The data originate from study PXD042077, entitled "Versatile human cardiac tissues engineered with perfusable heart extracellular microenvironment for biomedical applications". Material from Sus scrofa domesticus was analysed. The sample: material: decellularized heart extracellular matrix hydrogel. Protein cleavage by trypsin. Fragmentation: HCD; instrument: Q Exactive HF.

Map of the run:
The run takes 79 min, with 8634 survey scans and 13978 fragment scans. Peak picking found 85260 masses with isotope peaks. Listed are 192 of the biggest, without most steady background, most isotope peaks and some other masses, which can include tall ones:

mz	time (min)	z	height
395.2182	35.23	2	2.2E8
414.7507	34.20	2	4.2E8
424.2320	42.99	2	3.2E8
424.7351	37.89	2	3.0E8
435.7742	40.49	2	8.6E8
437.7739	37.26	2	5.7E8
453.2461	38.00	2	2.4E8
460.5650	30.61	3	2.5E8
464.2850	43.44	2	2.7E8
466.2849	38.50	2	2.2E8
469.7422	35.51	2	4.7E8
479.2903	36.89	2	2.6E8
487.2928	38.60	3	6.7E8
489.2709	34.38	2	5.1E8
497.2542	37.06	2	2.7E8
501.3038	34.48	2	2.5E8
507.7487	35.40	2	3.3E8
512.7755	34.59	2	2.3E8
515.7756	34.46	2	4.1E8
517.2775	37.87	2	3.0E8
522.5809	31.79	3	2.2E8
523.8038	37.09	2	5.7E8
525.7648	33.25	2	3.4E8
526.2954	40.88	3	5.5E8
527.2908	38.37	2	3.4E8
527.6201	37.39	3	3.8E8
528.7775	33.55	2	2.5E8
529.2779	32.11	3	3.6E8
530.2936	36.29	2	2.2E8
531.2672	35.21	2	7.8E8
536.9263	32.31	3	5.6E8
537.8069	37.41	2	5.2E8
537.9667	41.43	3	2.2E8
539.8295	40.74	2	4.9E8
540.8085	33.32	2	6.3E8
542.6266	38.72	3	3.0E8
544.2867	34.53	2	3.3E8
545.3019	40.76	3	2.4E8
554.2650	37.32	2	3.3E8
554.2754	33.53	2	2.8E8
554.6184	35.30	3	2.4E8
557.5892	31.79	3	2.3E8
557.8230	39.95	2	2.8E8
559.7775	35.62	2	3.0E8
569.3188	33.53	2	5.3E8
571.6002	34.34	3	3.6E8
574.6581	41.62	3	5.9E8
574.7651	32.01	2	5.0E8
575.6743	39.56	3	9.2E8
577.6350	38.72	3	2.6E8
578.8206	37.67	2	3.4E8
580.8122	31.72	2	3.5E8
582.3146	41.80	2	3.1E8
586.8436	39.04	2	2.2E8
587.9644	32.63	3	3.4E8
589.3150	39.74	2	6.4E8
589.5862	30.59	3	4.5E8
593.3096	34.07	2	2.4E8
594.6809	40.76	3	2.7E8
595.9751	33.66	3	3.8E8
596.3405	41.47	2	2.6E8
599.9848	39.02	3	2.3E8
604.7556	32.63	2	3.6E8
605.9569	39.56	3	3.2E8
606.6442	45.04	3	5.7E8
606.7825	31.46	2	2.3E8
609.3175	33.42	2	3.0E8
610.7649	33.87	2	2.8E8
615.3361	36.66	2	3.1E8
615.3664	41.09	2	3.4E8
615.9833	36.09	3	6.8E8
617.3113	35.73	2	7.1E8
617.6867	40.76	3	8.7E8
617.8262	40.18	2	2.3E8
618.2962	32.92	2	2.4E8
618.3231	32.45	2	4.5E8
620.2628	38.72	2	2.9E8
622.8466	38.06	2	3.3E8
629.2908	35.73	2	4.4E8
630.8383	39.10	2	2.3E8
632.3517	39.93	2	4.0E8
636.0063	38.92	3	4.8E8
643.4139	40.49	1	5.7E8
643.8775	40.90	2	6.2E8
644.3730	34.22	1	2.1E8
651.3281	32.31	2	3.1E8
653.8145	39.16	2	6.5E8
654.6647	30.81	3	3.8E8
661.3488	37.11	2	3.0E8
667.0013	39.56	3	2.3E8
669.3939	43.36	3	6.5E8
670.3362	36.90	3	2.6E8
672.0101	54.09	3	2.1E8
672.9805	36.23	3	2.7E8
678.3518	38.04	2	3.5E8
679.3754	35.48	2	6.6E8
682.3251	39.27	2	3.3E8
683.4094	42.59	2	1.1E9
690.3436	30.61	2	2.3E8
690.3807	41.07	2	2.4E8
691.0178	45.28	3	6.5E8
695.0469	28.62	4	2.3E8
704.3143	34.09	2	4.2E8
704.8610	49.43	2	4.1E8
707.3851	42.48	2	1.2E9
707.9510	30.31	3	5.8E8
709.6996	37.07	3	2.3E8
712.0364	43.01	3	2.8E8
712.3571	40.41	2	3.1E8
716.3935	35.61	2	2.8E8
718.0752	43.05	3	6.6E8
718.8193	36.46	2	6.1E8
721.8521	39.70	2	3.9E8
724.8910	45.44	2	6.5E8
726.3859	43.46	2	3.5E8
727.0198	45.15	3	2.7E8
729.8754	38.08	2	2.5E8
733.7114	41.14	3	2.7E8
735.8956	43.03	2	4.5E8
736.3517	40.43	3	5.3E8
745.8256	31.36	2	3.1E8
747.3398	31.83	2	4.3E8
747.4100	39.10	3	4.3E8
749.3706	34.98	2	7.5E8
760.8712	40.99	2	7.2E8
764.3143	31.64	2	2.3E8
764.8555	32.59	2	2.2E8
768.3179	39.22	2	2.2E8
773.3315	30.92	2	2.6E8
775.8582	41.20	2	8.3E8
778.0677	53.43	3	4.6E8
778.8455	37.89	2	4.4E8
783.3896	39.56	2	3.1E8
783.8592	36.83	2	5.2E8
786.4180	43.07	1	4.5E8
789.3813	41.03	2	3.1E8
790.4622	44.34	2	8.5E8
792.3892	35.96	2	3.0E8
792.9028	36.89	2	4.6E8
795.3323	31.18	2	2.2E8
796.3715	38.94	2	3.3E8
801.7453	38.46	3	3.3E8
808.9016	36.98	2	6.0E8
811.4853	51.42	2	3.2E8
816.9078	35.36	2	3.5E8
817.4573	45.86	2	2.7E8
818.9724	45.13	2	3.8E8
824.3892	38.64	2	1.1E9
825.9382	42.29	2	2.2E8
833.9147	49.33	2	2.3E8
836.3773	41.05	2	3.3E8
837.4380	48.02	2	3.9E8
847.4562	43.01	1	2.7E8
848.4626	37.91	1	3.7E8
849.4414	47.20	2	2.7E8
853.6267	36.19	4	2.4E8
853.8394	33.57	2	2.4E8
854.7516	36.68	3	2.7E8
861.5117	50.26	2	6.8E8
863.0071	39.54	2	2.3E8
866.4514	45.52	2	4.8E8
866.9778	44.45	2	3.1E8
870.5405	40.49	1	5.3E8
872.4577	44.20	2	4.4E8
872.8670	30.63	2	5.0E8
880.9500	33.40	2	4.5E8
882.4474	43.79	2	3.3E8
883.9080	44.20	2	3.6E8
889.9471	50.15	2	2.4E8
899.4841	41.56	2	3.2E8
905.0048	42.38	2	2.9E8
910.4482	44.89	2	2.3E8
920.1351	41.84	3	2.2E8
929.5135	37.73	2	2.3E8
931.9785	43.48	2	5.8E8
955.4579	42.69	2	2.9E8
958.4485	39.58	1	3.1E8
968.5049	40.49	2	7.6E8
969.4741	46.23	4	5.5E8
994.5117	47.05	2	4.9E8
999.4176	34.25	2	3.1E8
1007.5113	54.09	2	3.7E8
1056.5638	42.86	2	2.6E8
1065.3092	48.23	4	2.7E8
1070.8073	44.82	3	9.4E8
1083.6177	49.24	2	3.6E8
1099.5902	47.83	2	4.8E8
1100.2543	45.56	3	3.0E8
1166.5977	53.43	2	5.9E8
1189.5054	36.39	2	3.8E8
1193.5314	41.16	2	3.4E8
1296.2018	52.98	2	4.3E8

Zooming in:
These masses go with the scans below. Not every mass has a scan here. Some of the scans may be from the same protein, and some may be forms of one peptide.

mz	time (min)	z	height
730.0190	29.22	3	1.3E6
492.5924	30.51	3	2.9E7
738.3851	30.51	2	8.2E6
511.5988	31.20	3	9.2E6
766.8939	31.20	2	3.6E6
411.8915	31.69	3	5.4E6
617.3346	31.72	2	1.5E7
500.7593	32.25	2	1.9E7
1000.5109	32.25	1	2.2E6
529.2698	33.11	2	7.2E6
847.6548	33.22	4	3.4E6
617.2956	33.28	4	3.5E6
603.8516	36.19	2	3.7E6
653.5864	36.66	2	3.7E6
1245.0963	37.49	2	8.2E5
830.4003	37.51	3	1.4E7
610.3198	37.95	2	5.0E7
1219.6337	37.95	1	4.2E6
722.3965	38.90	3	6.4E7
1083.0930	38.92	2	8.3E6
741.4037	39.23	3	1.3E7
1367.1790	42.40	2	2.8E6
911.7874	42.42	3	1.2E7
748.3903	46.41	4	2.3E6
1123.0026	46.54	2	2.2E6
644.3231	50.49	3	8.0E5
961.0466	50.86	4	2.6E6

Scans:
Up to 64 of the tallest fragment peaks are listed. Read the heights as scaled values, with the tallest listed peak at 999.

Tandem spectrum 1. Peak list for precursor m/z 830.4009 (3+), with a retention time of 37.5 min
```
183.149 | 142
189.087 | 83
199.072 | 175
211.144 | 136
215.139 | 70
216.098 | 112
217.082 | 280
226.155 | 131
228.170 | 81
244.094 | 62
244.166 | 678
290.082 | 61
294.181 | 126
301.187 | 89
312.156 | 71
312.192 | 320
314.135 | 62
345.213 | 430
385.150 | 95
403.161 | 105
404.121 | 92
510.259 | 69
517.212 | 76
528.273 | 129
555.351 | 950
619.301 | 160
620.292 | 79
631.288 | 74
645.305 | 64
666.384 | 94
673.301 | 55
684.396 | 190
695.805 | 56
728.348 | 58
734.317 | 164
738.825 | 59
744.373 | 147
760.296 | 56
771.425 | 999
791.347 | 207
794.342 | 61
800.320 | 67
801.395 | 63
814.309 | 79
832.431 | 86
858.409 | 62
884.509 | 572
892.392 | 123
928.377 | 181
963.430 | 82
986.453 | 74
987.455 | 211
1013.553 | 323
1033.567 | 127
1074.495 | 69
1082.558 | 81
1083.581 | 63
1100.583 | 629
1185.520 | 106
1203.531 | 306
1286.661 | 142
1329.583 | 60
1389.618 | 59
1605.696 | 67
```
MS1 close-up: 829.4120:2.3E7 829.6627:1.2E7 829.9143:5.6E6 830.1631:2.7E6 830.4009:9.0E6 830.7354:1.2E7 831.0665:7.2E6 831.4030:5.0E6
Annotated peaks: 189.087 (int(ES-CO)), 199.072 (int(ES-H2O)), 211.144 (b2-NH3+), 215.139 (int(IT)), 216.098 (int(EN-CO)), 217.082 (int(ES)), 226.155 (y2-H2O+), 228.170 (b2+), 244.094 (int(EN)), 244.166 (y2+), 290.082 (int(C[Carbamidomethyl]E)), 294.181 (int(PIT-H2O)), 312.192 (int(PIT)), 314.135 (int(SEP)), 345.213 (y3+), 385.150 (int(SEW-H2O)), 403.161 (int(SEW)), 404.121 (int(C[Carbamidomethyl]EN)), 555.351 (y5+), 631.288 (b5+), 666.384 (y6-H2O+), 684.396 (y6+), 738.825 (b13++), 744.373 (b6+), 771.425 (y7+), 794.342 (b14-H2O++), 801.395 (b7+), 858.409 (b8+), 884.509 (y8+), 987.455 (b9+), 1013.553 (y9+), 1074.495 (b10+), 1100.583 (y10+), 1185.520 (b11-H2O+), 1203.531 (b11+), 1286.661 (y11+), 1389.618 (b12+), 1605.696 (b14+)
First choice: VKC[Carbamidomethyl]ENLGGESEWSEISEPITPK
Assignment confidence: secure, 99%

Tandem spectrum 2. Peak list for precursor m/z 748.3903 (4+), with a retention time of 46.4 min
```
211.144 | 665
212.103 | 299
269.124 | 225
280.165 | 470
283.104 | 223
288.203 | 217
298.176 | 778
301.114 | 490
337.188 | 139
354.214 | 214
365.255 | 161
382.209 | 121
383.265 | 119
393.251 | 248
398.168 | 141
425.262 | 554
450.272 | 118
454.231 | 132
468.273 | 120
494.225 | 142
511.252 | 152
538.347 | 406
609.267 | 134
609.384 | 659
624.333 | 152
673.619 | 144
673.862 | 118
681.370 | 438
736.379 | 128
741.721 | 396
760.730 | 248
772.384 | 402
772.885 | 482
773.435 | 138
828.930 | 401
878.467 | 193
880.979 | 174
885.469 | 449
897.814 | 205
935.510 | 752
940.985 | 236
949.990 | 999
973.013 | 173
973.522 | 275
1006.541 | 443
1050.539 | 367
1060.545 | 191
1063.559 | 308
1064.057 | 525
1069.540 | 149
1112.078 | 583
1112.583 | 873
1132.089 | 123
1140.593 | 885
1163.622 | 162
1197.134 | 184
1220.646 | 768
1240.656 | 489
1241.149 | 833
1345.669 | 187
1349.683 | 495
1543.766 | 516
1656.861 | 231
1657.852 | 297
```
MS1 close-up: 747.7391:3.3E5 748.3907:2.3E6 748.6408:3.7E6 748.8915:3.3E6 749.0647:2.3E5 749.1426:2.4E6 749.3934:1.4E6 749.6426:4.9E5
Annotated peaks: 211.144 (int(PL)), 212.103 (int(PN)), 269.124 (int(GPN)), 280.165 (int(PLS-H2O)), 283.104 (b3-H2O+), 288.203 (y2+), 298.176 (int(PLS)), 301.114 (b3+), 382.209 (int(LGPN)), 398.168 (b4+), 425.262 (y3+), 454.231 (int(PNIE)), 494.225 (b5-NH3+), 511.252 (b5+), 538.347 (y4+), 609.384 (y5+), 741.721 (y18+++), 760.730 (y19+++), 772.384 (y12++), 772.885 (y12++ M+1), 828.930 (y13++), 885.469 (y14++), 935.510 (y7+), 940.985 (y15-H2O++), 949.990 (y15++), 1006.541 (y16++), 1050.539 (y8+), 1063.559 (y17++), 1064.057 (y17++ M+1), 1112.078 (y18++), 1112.583 (y18++ M+1), 1132.089 (y19-NH3++), 1140.593 (y19++), 1163.622 (y9+), 1197.134 (y20++), 1220.646 (y10+), 1240.656 (y21++), 1241.149 (y21++ M+1), 1349.683 (y11+), 1543.766 (y12+), 1656.861 (y13+), 1657.852 (y13+ M+1)
First choice: DGQPLSLGPNIEIIH[Carbamidomethyl]EGLDYYALHIR
Assignment confidence: probable, 90%

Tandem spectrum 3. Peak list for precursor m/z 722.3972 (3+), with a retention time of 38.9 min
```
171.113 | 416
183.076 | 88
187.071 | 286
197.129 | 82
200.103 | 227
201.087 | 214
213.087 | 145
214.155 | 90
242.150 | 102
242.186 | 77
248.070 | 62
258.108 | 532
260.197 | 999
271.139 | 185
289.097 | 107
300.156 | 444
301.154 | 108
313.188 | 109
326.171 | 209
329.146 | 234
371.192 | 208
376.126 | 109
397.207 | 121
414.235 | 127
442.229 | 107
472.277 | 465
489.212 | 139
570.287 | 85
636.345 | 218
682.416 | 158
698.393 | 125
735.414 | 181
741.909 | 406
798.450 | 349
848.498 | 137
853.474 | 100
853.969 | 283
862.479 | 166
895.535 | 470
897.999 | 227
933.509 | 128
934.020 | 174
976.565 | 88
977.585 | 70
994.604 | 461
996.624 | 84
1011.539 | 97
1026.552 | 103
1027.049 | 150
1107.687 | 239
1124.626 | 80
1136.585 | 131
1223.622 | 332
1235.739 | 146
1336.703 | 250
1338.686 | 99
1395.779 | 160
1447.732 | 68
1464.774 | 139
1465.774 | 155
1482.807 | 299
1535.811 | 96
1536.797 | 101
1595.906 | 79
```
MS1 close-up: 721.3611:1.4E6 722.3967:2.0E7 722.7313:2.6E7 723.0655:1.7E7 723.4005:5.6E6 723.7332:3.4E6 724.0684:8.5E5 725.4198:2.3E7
Annotated peaks: 171.113 (b2+), 183.076 (int(EA-H2O)), 187.071 (int(GE)), 200.103 (int(AQ)), 201.087 (int(EA)), 213.087 (int(PD)), 214.155 (int(QL-CO)), 242.150 (int(QL)), 242.186 (y2-H2O+), 248.070 (int(SC[Carbamidomethyl])), 258.108 (int(GEA)), 260.197 (y2+), 271.139 (int(AAQ)), 289.097 (int(C[Carbamidomethyl]Q)), 300.156 (b3+), 313.188 (int(AQL)), 326.171 (int(LPD)), 329.146 (int(GEAA)), 371.192 (b4+), 376.126 (int(SC[Carbamidomethyl]Q)), 414.235 (a5+), 442.229 (b5+), 472.277 (y4+), 489.212 (int(QLSC[Carbamidomethyl])), 570.287 (b6+), 682.416 (y6+), 698.393 (y12++), 741.909 (y13++), 798.450 (y14++), 853.474 (y15-H2O++), 853.969 (y15-NH3++), 862.479 (y15++), 895.535 (y8+), 897.999 (y16++), 933.509 (y17++), 977.585 (y9-NH3+), 994.604 (y9+), 1026.552 (y19++), 1027.049 (y19++ M+1), 1107.687 (y10+), 1235.739 (y11+), 1395.779 (y12+), 1482.807 (y13+), 1595.906 (y14+)
First choice: LGEAAQLSC[Carbamidomethyl]QIVGRPLPDIK
Assignment confidence: secure, 99%

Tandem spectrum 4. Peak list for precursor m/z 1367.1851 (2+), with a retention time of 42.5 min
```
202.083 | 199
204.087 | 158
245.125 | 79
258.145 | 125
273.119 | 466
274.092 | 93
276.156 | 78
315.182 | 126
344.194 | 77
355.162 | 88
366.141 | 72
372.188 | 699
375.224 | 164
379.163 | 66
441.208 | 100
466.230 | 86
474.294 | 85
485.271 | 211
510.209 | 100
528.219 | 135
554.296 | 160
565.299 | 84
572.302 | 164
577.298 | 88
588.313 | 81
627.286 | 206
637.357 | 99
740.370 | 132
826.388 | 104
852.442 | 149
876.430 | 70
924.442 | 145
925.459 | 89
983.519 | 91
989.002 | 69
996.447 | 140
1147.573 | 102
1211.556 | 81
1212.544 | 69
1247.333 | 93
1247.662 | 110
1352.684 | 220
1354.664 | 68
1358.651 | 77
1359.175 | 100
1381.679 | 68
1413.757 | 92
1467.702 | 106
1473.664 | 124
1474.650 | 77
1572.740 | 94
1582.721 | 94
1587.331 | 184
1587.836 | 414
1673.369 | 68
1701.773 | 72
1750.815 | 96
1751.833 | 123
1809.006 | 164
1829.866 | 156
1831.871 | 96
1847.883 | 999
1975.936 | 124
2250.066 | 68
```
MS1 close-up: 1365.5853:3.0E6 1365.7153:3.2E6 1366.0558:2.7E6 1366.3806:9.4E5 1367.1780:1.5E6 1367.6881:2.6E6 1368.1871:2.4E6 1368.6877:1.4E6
Annotated peaks: 202.083 (b2+), 245.125 (a3+), 258.145 (y2-H2O+), 273.119 (b3+), 276.156 (y2+), 315.182 (int(WK)), 344.194 (a4+), 355.162 (b4-NH3+), 372.188 (b4+), 375.224 (y3+), 379.163 (int(TNY)), 474.294 (y4+), 485.271 (b5+), 554.296 (b6-H2O+), 572.302 (b6+), 637.357 (y5+), 740.370 (b7-H2O+), 852.442 (y7+), 924.442 (y17++), 983.519 (b9+), 1352.684 (y12+), 1358.651 (parent-NH3++), 1381.679 (b13+), 1467.702 (y13+), 1750.815 (y16+), 1751.833 (y16+ M+1), 1829.866 (y17-H2O+), 1847.883 (y17+)
First choice: NSAVISWKPPADDGGSWITNYVVEK
Assignment confidence: secure, 99%

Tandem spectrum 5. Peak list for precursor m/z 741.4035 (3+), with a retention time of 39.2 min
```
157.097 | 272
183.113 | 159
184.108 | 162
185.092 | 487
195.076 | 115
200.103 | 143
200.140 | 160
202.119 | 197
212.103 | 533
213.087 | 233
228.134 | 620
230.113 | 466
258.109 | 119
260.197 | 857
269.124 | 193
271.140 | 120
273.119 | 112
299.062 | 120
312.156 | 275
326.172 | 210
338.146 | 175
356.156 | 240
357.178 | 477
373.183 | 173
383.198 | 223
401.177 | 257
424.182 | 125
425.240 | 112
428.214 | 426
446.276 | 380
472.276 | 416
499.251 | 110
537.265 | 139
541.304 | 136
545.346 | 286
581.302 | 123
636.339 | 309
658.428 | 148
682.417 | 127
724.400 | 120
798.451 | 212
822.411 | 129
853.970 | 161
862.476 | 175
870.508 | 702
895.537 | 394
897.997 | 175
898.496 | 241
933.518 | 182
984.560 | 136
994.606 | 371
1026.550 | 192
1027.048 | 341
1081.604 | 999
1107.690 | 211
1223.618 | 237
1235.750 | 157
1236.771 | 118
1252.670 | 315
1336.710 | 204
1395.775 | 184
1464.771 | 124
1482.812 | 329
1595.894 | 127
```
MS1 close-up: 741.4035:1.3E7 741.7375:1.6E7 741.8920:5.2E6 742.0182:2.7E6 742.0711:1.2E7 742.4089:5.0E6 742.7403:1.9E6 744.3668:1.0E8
Against scan 3, this peptide measures about 57.02 Da heavier. Shared peaks include scan 3's y12+, y13+, y14+, y14++, y15++, y16++, y17++ and y19++. Shifted by that mass: that scan's b2+ to 228.134, b3+ to 357.178, b4+ to 428.214, b5+ to 499.251.
Annotated peaks: 200.140 (a2+), 228.134 (b2+), 258.109 (int(GEA)), 260.197 (y2+), 271.140 (int(AAQ)), 326.172 (int(LPD)), 357.178 (b3+), 428.214 (b4+), 472.276 (y4+), 499.251 (b5+), 545.346 (y10-H2O++), 682.417 (y6+), 798.451 (y14++), 853.970 (y15-NH3++), 862.476 (y15++), 895.537 (y8+), 897.997 (y16++), 898.496 (y16++ M+1), 933.518 (y17++), 994.606 (y9+), 1026.550 (y19++), 1027.048 (y19++ M+1), 1107.690 (y10+), 1235.750 (y11+), 1395.775 (y12+), 1482.812 (y13+), 1595.894 (y14+)
First choice: [Carbamidomethyl]-LGEAAQLSC[Carbamidomethyl]QIVGRPLPDIK
Assignment confidence: probable, 90%

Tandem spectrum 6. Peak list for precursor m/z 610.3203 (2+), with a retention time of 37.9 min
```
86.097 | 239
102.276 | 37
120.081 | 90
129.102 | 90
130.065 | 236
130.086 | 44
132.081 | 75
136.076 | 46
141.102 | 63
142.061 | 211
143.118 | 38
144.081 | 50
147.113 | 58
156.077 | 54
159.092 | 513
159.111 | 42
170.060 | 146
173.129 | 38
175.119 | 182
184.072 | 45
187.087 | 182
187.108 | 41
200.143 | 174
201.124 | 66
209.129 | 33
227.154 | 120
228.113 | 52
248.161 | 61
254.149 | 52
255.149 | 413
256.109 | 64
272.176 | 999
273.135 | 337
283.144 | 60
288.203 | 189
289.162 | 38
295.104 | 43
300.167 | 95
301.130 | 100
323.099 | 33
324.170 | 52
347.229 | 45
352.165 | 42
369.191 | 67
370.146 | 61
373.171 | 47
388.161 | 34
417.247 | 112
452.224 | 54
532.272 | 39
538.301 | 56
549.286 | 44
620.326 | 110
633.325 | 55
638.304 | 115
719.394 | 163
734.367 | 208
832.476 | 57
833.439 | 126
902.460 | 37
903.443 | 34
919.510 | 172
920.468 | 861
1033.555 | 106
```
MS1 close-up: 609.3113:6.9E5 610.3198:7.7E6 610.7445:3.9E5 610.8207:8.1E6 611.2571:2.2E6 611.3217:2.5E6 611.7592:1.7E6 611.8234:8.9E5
Annotated peaks: 86.097 (imm L/I), 159.092 (imm W), 159.111 (int(SV-CO)), 173.129 (int(IS-CO)), 175.119 (y1+), 187.108 (int(SV)), 201.124 (int(IS)), 272.176 (a2+), 288.203 (y2+), 300.167 (b2+), 369.191 (b3-H2O+), 417.247 (y3+), 452.224 (y8-NH3++), 532.272 (y4+), 633.325 (y5+), 734.367 (y6+), 833.439 (y7+), 902.460 (y8-H2O+), 903.443 (y8-NH3+), 920.468 (y8+), 1033.555 (y9+)
First choice: WISVTTDEIR
Assignment confidence: secure, 99%

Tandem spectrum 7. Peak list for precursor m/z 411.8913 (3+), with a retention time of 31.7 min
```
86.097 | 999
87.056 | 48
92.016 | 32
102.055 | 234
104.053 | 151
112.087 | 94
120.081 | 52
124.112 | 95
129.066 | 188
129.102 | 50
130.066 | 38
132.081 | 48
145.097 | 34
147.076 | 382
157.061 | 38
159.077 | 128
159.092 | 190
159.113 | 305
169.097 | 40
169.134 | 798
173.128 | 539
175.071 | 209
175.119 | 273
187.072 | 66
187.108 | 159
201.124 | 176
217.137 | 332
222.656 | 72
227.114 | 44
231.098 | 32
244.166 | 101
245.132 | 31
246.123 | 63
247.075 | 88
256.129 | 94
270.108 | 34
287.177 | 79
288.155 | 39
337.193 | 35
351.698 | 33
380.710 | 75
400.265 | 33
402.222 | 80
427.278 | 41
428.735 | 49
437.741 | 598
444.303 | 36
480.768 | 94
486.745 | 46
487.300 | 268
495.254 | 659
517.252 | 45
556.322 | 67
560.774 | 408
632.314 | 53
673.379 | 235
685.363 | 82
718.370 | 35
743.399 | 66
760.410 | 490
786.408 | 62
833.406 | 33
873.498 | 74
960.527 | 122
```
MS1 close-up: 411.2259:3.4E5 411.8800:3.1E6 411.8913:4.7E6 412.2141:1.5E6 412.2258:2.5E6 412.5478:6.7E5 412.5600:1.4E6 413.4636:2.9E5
Annotated peaks: 86.097 (imm L/I), 112.087 (imm R-NH3), 129.102 (y1-H2O+), 147.076 (a2+), 157.061 (b2-H2O+), 159.092 (imm W), 175.071 (b2+), 244.166 (y2+), 256.129 (b3-H2O+), 288.155 (int(SLS)), 337.193 (y5++), 380.710 (y6++), 400.265 (y3+), 428.735 (y7-NH3++), 480.768 (y8++), 486.745 (b9-H2O++), 487.300 (y4+), 517.252 (int(SWSR)), 673.379 (y5+), 760.410 (y6+), 873.498 (y7+), 960.527 (y8+)
First choice: SSVSLSWSRPK
Assignment confidence: secure, 99%

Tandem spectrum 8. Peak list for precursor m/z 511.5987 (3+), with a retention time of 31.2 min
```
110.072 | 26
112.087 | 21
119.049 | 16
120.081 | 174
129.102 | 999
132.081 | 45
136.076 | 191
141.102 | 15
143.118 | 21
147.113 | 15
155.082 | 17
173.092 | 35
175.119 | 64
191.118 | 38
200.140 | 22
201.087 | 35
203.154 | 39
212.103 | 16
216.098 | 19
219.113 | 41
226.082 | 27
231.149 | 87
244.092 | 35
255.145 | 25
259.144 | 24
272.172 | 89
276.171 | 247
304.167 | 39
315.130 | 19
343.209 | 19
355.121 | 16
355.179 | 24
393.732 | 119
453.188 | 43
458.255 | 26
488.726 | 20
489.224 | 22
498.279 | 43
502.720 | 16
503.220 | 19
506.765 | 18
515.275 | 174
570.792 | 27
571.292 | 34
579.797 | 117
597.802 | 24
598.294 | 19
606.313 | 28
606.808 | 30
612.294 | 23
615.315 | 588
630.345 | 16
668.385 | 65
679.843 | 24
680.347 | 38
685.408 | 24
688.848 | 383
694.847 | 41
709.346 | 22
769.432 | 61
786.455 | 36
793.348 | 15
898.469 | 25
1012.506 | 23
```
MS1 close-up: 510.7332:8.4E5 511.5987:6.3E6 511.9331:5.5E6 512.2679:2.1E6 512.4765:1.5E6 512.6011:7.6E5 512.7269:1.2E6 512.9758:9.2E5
Annotated peaks: 112.087 (imm R-NH3), 120.081 (imm F), 129.102 (a1+), 173.092 (int(AE-CO)), 175.119 (y1+), 191.118 (int(FA-CO)), 201.087 (int(AE)), 216.098 (int(EN-CO)), 219.113 (int(FA)), 226.082 (int(EN-H2O)), 244.092 (int(EN)), 255.145 (y2-NH3+), 272.172 (y2+), 276.171 (a2+), 304.167 (b2+), 315.130 (int(AEN)), 343.209 (y6++), 393.732 (y7++), 458.255 (y8++), 498.279 (y4-NH3+), 506.765 (y9-NH3++), 515.275 (y9++), 570.792 (y10-H2O++), 571.292 (y10-H2O++ M+1), 579.797 (y10++), 606.313 (y11-H2O++), 606.808 (y11-NH3++), 615.315 (y11++), 668.385 (y6-NH3+), 679.843 (b12++), 680.347 (b12++ M+1), 685.408 (y6+), 688.848 (y12++), 769.432 (y7-NH3+), 786.455 (y7+), 898.469 (y8-NH3+), 1012.506 (y9-NH3+)
First choice: [Carbamidomethyl]-VFAENETGLSRPR
Assignment confidence: probable, 90%

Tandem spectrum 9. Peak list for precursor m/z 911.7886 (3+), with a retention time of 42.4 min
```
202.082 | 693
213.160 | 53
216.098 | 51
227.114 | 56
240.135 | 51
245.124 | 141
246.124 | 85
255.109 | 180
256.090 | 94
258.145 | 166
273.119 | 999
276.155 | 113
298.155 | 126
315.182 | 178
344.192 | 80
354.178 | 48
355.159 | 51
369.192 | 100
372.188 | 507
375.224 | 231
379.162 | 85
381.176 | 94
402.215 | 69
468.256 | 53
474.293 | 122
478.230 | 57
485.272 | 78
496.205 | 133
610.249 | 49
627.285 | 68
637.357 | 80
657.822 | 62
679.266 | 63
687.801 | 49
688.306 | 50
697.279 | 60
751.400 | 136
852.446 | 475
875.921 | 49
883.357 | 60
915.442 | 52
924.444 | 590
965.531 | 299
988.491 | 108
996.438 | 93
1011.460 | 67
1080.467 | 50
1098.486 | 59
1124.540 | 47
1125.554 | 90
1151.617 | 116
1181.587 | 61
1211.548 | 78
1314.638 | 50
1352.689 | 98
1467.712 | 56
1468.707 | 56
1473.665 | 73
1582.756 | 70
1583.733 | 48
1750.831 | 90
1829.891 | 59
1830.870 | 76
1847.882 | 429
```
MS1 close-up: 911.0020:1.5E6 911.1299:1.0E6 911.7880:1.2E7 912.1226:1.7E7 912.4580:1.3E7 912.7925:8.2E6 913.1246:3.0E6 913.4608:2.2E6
Same neutral mass as scan 4, in a different charge state and at about the same time. The peaks in common include scan 4's y4+, y5+, y7+, y12+, y13+, y16+, y17+ and y17++.
Annotated peaks: 202.082 (b2+), 213.160 (int(VI)), 216.098 (int(TN)), 245.124 (a3+), 255.109 (b3-H2O+), 256.090 (b3-NH3+), 258.145 (y2-H2O+), 273.119 (b3+), 276.155 (y2+), 315.182 (int(WK)), 344.192 (a4+), 354.178 (b4-H2O+), 355.159 (b4-NH3+), 372.188 (b4+), 375.224 (y3+), 379.162 (int(TNY)), 381.176 (int(PPAD)), 402.215 (int(SWK)), 474.293 (y4+), 478.230 (int(TNYV)), 485.272 (b5+), 496.205 (int(PPADD)), 637.357 (y5+), 751.400 (y6+), 852.446 (y7+), 875.921 (y16++), 915.442 (y17-H2O++), 924.444 (y17++), 965.531 (y8+), 988.491 (y18++), 1151.617 (b11+), 1181.587 (y21++), 1352.689 (y12+), 1467.712 (y13+), 1468.707 (y13+ M+1), 1582.756 (b16+), 1750.831 (y16+), 1830.870 (y17-NH3+), 1847.882 (y17+)
First choice: NSAVISWKPPADDGGSWITNYVVEK
Assignment confidence: secure, 99%

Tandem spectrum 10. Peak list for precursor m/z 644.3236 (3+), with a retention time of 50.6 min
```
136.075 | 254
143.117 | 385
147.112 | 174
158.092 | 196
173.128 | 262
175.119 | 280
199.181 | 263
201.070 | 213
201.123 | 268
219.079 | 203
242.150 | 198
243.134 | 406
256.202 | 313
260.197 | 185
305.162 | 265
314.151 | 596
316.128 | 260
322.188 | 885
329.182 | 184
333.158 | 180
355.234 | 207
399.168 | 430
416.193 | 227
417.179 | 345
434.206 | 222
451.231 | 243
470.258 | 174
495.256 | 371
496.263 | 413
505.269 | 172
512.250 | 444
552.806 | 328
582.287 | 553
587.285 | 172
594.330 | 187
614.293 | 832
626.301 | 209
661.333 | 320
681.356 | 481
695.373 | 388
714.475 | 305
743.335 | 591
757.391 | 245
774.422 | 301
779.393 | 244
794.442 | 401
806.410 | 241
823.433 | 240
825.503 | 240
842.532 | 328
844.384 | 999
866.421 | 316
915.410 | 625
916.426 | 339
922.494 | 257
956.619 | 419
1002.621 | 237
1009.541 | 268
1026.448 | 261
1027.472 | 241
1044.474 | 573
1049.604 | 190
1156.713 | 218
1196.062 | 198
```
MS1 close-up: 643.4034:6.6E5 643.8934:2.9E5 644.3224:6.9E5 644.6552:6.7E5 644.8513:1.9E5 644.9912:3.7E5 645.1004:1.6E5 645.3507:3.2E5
Annotated peaks: 136.075 (imm Y), 158.092 (a1+), 175.119 (y1+), 305.162 (a2+), 316.128 (b2-NH3+), 322.188 (y2+), 329.182 (int(TIGG)), 333.158 (b2+), 416.193 (b3-H2O+), 417.179 (b3-NH3+), 434.206 (b3+), 451.231 (y3+), 587.285 (b5-NH3+), 614.293 (y4+), 661.333 (b6+), 743.335 (y5+), 757.391 (b7-NH3+), 774.422 (b7+), 844.384 (y6+), 915.410 (y7+), 1026.448 (y8-H2O+), 1044.474 (y8+)
First choice: [Carbamidomethyl]-QFTIGGLLEATEYEFR
Assignment confidence: favoured, 70%
Not ruled out: another sequence or form (outside chance, 30%)

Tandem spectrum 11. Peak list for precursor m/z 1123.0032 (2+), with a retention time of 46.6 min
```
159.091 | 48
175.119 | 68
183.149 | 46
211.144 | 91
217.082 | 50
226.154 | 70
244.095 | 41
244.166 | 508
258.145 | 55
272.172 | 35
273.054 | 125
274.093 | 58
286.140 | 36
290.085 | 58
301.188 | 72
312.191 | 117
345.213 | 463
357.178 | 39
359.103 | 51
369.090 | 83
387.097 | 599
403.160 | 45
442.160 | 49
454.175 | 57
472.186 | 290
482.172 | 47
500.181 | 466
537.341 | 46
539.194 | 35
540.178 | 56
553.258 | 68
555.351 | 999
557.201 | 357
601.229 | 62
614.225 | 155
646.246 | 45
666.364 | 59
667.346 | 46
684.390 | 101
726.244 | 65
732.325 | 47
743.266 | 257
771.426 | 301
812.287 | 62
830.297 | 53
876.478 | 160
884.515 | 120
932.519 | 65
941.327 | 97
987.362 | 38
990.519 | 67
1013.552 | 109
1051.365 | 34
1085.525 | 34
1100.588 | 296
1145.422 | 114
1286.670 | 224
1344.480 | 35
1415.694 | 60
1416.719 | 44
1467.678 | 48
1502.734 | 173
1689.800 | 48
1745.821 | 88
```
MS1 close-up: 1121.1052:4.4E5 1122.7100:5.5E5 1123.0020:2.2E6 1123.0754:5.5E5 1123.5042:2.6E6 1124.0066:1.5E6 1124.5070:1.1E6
Against scan 1, the neutral mass is about 244.19 Da lighter. Recurring here: scan 1's y3+, y5+, y6+, y7+, y8+, y9+, y10+ and y11+. Moved by the same mass: scan 1's b5+ to 387.097 (b3+ here), b6+ to 500.181 (b4+ here), b7+ to 557.201 (b5+ here), b8+ to 614.225 (b6+ here), b9+ to 743.266 (b7+ here).
Annotated peaks: 159.091 (imm W), 183.149 (int(PI-CO)), 211.144 (int(PI)), 217.082 (int(ES)), 226.154 (y2-H2O+), 244.095 (int(EN)), 244.166 (y2+), 273.054 (b2+), 312.191 (int(PIT)), 345.213 (y3+), 357.178 (int(ENL)), 359.103 (a3+), 369.090 (b3-H2O+), 387.097 (b3+), 403.160 (int(SEW)), 472.186 (a4+), 482.172 (b4-H2O+), 500.181 (b4+), 537.341 (y5-H2O+), 539.194 (b5-H2O+), 540.178 (b5-NH3+), 555.351 (y5+), 557.201 (b5+), 614.225 (b6+), 684.390 (y6+), 726.244 (b7-NH3+), 743.266 (b7+), 771.426 (y7+), 812.287 (b8-H2O+), 830.297 (b8+), 884.515 (y8+), 941.327 (b9-H2O+), 1013.552 (y9+), 1100.588 (y10+), 1145.422 (b10+), 1286.670 (y11+), 1344.480 (b12-NH3+), 1415.694 (y12+), 1502.734 (y13+), 1745.821 (y16+)
First choice: C[Pyro-carbamidomethyl]ENLGGESEWSEISEPITPK
Assignment confidence: favoured, 75%
Not ruled out: another sequence or form (outside chance, 25%)

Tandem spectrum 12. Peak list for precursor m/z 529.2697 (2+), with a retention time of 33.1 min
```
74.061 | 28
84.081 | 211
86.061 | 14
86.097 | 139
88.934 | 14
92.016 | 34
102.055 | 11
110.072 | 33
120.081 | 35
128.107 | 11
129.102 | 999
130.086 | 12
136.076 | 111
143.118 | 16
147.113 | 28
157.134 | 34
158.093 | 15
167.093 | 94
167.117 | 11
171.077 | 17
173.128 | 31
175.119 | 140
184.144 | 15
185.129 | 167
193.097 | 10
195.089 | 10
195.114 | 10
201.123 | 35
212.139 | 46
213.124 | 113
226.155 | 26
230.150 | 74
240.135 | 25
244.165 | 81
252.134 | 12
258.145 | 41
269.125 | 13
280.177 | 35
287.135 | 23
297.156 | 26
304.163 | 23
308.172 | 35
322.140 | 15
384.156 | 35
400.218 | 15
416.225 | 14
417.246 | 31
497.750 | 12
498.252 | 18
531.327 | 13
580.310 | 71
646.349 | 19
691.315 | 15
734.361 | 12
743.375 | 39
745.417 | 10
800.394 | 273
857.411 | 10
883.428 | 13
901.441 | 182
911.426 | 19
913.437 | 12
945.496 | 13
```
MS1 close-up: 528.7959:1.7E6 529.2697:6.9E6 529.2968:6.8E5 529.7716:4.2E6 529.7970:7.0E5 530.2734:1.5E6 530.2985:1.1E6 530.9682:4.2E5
Annotated peaks: 74.061 (imm T), 86.097 (imm L/I), 102.055 (imm E), 129.102 (a1+), 136.076 (imm Y), 158.093 (y1-NH3+), 175.119 (y1+), 230.150 (a2+), 240.135 (b2-H2O+), 258.145 (b2+), 287.135 (y2-NH3+), 297.156 (b3-H2O+), 304.163 (y2+), 322.140 (int(TGY)), 384.156 (int(GYY)), 400.218 (y3-NH3+), 417.246 (y3+), 580.310 (y4+), 743.375 (y5+), 800.394 (y6+), 883.428 (b7+), 901.441 (y7+)
First choice: [Carbamidomethyl]-VTGYYIER
Assignment confidence: favoured, 70%
Not ruled out: another sequence or form (outside chance, 30%)

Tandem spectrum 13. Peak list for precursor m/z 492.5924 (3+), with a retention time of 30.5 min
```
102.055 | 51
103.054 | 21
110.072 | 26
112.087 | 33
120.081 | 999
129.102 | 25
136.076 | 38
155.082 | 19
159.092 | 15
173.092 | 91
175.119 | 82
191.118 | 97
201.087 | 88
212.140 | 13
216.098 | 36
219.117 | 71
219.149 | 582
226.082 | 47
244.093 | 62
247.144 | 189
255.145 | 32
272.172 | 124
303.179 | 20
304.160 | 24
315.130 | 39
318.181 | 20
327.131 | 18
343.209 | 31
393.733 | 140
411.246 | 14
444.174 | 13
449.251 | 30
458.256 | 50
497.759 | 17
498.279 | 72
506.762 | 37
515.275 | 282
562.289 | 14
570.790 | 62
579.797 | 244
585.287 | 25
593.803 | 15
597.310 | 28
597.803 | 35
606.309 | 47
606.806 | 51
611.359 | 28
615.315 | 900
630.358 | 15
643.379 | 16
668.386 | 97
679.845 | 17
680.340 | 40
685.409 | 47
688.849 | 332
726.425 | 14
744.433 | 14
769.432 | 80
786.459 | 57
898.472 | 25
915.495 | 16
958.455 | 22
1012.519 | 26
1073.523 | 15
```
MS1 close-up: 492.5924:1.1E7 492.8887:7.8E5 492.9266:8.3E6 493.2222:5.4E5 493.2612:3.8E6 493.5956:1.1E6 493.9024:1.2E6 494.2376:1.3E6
Compared with scan 8, this peptide measures about 57.02 Da lighter. Recurring here: that scan's y6++, y7+, y7++, y8++, y9++, y10++, y11++ and y12++. Moved by the same mass: scan 8's b2+ to 247.144.
Annotated peaks: 102.055 (imm E), 112.087 (imm R-NH3), 120.081 (imm F), 173.092 (int(AE-CO)), 175.119 (y1+), 201.087 (int(AE)), 216.098 (int(EN-CO)), 219.149 (a2+), 226.082 (int(EN-H2O)), 244.093 (int(EN)), 247.144 (b2+), 255.145 (y2-NH3+), 272.172 (y2+), 315.130 (int(AEN)), 318.181 (b3+), 343.209 (y6++), 393.733 (y7++), 411.246 (y3-NH3+), 444.174 (int(AENE)), 449.251 (y8-H2O++), 458.256 (y8++), 498.279 (y4-NH3+), 506.762 (y9-NH3++), 515.275 (y9++), 570.790 (y10-H2O++), 579.797 (y10++), 606.309 (y11-H2O++), 606.806 (y11-NH3++), 611.359 (y5-NH3+), 615.315 (y11++), 668.386 (y6-NH3+), 679.845 (y12-H2O++), 680.340 (y12-NH3++), 685.409 (y6+), 688.849 (y12++), 769.432 (y7-NH3+), 786.459 (y7+), 898.472 (y8-NH3+), 915.495 (y8+), 1012.519 (y9-NH3+)
First choice: VFAENETGLSRPR
Assignment confidence: secure, 99%

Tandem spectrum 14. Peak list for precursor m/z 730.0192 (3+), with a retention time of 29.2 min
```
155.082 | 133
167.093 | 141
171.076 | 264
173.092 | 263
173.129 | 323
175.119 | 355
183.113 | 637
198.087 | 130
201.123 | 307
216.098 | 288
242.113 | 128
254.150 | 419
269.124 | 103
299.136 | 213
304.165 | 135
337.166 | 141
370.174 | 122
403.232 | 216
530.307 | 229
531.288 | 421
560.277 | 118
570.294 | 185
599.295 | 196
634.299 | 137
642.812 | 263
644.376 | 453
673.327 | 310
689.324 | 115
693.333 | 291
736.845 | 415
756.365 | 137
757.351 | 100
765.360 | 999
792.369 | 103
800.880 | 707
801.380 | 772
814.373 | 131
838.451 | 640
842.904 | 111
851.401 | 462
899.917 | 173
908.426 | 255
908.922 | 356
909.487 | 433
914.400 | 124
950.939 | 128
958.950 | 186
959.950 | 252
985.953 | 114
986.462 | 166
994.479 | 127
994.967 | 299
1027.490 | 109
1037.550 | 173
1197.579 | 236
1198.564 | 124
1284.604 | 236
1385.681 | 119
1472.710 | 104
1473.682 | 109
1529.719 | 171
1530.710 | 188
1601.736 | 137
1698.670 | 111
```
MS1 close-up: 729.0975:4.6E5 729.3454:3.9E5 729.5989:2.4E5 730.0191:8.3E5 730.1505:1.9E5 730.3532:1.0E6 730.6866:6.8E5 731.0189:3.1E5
Annotated peaks: 155.082 (int(TA-H2O)), 173.092 (int(TA)), 173.129 (a2+), 175.119 (y1+), 183.113 (b2-H2O+), 198.087 (int(TN-H2O)), 201.123 (b2+), 216.098 (int(TN)), 254.150 (b3-H2O+), 304.165 (y2+), 403.232 (y3+), 531.288 (y4+), 570.294 (b6-H2O+), 599.295 (y9++), 634.299 (y10-NH3++), 642.812 (y10++), 644.376 (y5+), 693.333 (y11++), 736.845 (y12++), 756.365 (y13-H2O++), 765.360 (y13++), 792.369 (y14-NH3++), 800.880 (y14++), 801.380 (y14++ M+1), 838.451 (y6+), 842.904 (y15-NH3++), 851.401 (y15++), 899.917 (y16-NH3++), 908.426 (y16++), 908.922 (y16++ M+1), 909.487 (y7+), 958.950 (y17++), 985.953 (y18-NH3++), 986.462 (y18-NH3++ M+1), 994.479 (y18++), 1037.550 (y8+), 1197.579 (y9+), 1284.604 (y10+), 1385.681 (y11+), 1472.710 (y12+), 1529.719 (y13+), 1530.710 (y13+ M+1)
First choice: VTATNTAGSTSC[Carbamidomethyl]QAH[Carbamidomethyl]LQVER
Assignment confidence: probable, 90%

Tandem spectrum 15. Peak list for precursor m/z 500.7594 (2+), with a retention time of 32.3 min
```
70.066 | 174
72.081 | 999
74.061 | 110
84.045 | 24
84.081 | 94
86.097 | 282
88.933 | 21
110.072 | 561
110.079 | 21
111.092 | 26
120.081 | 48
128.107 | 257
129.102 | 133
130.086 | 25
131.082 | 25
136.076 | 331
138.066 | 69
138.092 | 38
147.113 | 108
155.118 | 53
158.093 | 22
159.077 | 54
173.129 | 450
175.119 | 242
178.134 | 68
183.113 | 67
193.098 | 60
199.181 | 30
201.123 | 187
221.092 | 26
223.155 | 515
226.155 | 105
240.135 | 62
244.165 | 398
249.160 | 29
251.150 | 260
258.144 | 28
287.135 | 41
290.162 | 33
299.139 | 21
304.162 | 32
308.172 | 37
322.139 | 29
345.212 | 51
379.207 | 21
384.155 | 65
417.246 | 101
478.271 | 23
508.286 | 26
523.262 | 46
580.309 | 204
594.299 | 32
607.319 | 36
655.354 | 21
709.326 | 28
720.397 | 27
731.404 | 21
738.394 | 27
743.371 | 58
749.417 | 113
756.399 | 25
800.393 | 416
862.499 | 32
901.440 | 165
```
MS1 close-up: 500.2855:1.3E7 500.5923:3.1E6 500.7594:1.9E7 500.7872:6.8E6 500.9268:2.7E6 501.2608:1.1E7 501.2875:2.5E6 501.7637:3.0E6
Annotated peaks: 72.081 (imm V), 74.061 (imm T), 84.045 (imm E-H2O), 86.097 (imm L/I), 131.082 (int(TG-CO)), 136.076 (imm Y), 158.093 (y1-NH3+), 159.077 (int(TG)), 173.129 (a2+), 175.119 (y1+), 183.113 (b2-H2O+), 193.098 (int(GY-CO)), 201.123 (b2+), 221.092 (int(GY)), 240.135 (b3-H2O+), 258.144 (b3+), 287.135 (y2-NH3+), 304.162 (y2+), 322.139 (int(TGY)), 384.155 (int(GYY)), 417.246 (y3+), 580.309 (y4+), 743.371 (y5+), 800.393 (y6+), 901.440 (y7+)
First choice: VTGYYIER
Assignment confidence: secure, 99%
Likely also present: HIGISFTPK (2+, m/z 500.29): 147.113 (y1+), 244.165 (y2+), 251.150 (b2+), 308.172 (b3+), 345.212 (y3+), 508.286 (b5+), 655.354 (b6+), 749.417 (y7+), 756.399 (b7+), 862.499 (y8+)

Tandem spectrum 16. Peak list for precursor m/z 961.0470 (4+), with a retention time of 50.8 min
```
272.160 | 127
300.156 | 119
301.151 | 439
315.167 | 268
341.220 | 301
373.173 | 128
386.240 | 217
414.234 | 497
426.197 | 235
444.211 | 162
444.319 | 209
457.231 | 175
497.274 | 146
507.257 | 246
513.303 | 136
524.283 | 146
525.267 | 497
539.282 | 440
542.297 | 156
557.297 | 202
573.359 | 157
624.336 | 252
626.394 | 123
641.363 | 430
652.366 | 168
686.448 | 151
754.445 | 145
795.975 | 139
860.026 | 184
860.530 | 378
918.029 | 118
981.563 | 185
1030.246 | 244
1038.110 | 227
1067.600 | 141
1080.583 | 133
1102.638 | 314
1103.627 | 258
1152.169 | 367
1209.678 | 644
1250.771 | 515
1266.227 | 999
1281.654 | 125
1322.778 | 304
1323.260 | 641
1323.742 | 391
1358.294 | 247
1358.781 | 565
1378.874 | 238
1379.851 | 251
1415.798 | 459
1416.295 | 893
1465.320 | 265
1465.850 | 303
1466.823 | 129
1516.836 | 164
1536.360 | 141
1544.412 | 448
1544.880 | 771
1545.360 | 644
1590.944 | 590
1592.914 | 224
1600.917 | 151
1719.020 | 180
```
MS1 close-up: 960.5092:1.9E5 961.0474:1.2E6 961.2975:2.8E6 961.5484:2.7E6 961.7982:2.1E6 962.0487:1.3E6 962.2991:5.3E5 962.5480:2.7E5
Annotated peaks: 272.160 (int(LGT)), 300.156 (int(DAI)), 301.151 (int(SNV)), 315.167 (int(LSN)), 341.220 (b3+), 373.173 (int(GTVD)), 414.234 (int(LSNV)), 444.319 (y4+), 457.231 (int(LDVE)), 524.283 (b5-H2O+), 525.267 (b5-NH3+), 539.282 (int(PDKPT)), 542.297 (b5+), 573.359 (y5+), 624.336 (b6-NH3+), 641.363 (b6+), 686.448 (y6+), 754.445 (b7+), 795.975 (y15++), 860.026 (y16++), 860.530 (y16++ M+1), 981.563 (y18++), 1038.110 (y19++), 1067.600 (y30+++), 1102.638 (y20++), 1152.169 (y21++), 1209.678 (y22++), 1250.771 (y12+), 1266.227 (y23++), 1322.778 (y24++), 1358.294 (y25++), 1378.874 (y13+), 1415.798 (y26++), 1416.295 (y26++ M+1), 1465.320 (y27++), 1590.944 (y15+), 1600.917 (y30++), 1719.020 (y16+)
First choice: VQLSNVLGTVDAILDVEIQDKPDKPTGPIVIEALLK
Assignment confidence: secure, 99%

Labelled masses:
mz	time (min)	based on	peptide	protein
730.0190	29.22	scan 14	VTATNTAGSTSC[Carbamidomethyl]QAH[Carbamidomethyl]LQVER	Titin (A0A8D0P1X1)
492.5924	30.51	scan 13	VFAENETGLSRPR	Titin (A0A8D0P1X1)
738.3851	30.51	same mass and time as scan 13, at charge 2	VFAENETGLSRPR	Titin (A0A8D0P1X1)
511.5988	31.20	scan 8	[Carbamidomethyl]-VFAENETGLSRPR	Titin (A0A8D0P1X1)
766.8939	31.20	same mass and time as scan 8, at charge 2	[Carbamidomethyl]-VFAENETGLSRPR	Titin (A0A8D0P1X1)
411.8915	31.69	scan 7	SSVSLSWSRPK	Titin (A0A8D0P1X1)
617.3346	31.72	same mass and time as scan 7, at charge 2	SSVSLSWSRPK	Titin (A0A8D0P1X1)
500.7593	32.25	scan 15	VTGYYIER	Titin (A0A8D0P1X1)
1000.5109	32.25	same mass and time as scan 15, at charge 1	VTGYYIER	Titin (A0A8D0P1X1)
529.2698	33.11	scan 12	[Carbamidomethyl]-VTGYYIER (uncertain)	Titin (A0A8D0P1X1), if the peptide is right
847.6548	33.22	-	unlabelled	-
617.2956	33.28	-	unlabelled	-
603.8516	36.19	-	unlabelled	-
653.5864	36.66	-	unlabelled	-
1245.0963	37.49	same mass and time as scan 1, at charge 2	VKC[Carbamidomethyl]ENLGGESEWSEISEPITPK	Titin (A0A8D0P1X1)
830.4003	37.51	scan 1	VKC[Carbamidomethyl]ENLGGESEWSEISEPITPK	Titin (A0A8D0P1X1)
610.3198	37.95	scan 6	WISVTTDEIR	Titin (A0A8D0P1X1)
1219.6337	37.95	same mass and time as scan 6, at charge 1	WISVTTDEIR	Titin (A0A8D0P1X1)
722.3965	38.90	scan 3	LGEAAQLSC[Carbamidomethyl]QIVGRPLPDIK	Titin (A0A8D0P1X1)
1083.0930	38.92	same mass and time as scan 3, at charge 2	LGEAAQLSC[Carbamidomethyl]QIVGRPLPDIK	Titin (A0A8D0P1X1)
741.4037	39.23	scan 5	[Carbamidomethyl]-LGEAAQLSC[Carbamidomethyl]QIVGRPLPDIK	Titin (A0A8D0P1X1)
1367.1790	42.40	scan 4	NSAVISWKPPADDGGSWITNYVVEK	Titin (A0A8D0P1X1)
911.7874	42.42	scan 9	NSAVISWKPPADDGGSWITNYVVEK	Titin (A0A8D0P1X1)
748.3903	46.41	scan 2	DGQPLSLGPNIEIIH[Carbamidomethyl]EGLDYYALHIR	Titin (A0A8D0P1X1)
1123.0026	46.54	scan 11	C[Pyro-carbamidomethyl]ENLGGESEWSEISEPITPK (uncertain)	Titin (A0A8D0P1X1), if the peptide is right
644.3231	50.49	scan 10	[Carbamidomethyl]-QFTIGGLLEATEYEFR (uncertain)	Titin (A0A8D0P1X1), if the peptide is right
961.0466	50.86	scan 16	VQLSNVLGTVDAILDVEIQDKPDKPTGPIVIEALLK	Titin (A0A8D0P1X1)

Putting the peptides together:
- Scans 1, 2, 3, 4, 5, 6, 7, 8, 9, 13, 14, 15 and 16: 10 peptides of Titin (A0A8D0P1X1). These scans cover residues 23952-23962, 23969-23976, 24113-24125, 24154-24173, 24310-24370, 24479-24488, 24507-24528, 25439-25464 and 25476-25495 of its 27034 residues. Scans 10, 11 and 12 may belong here too.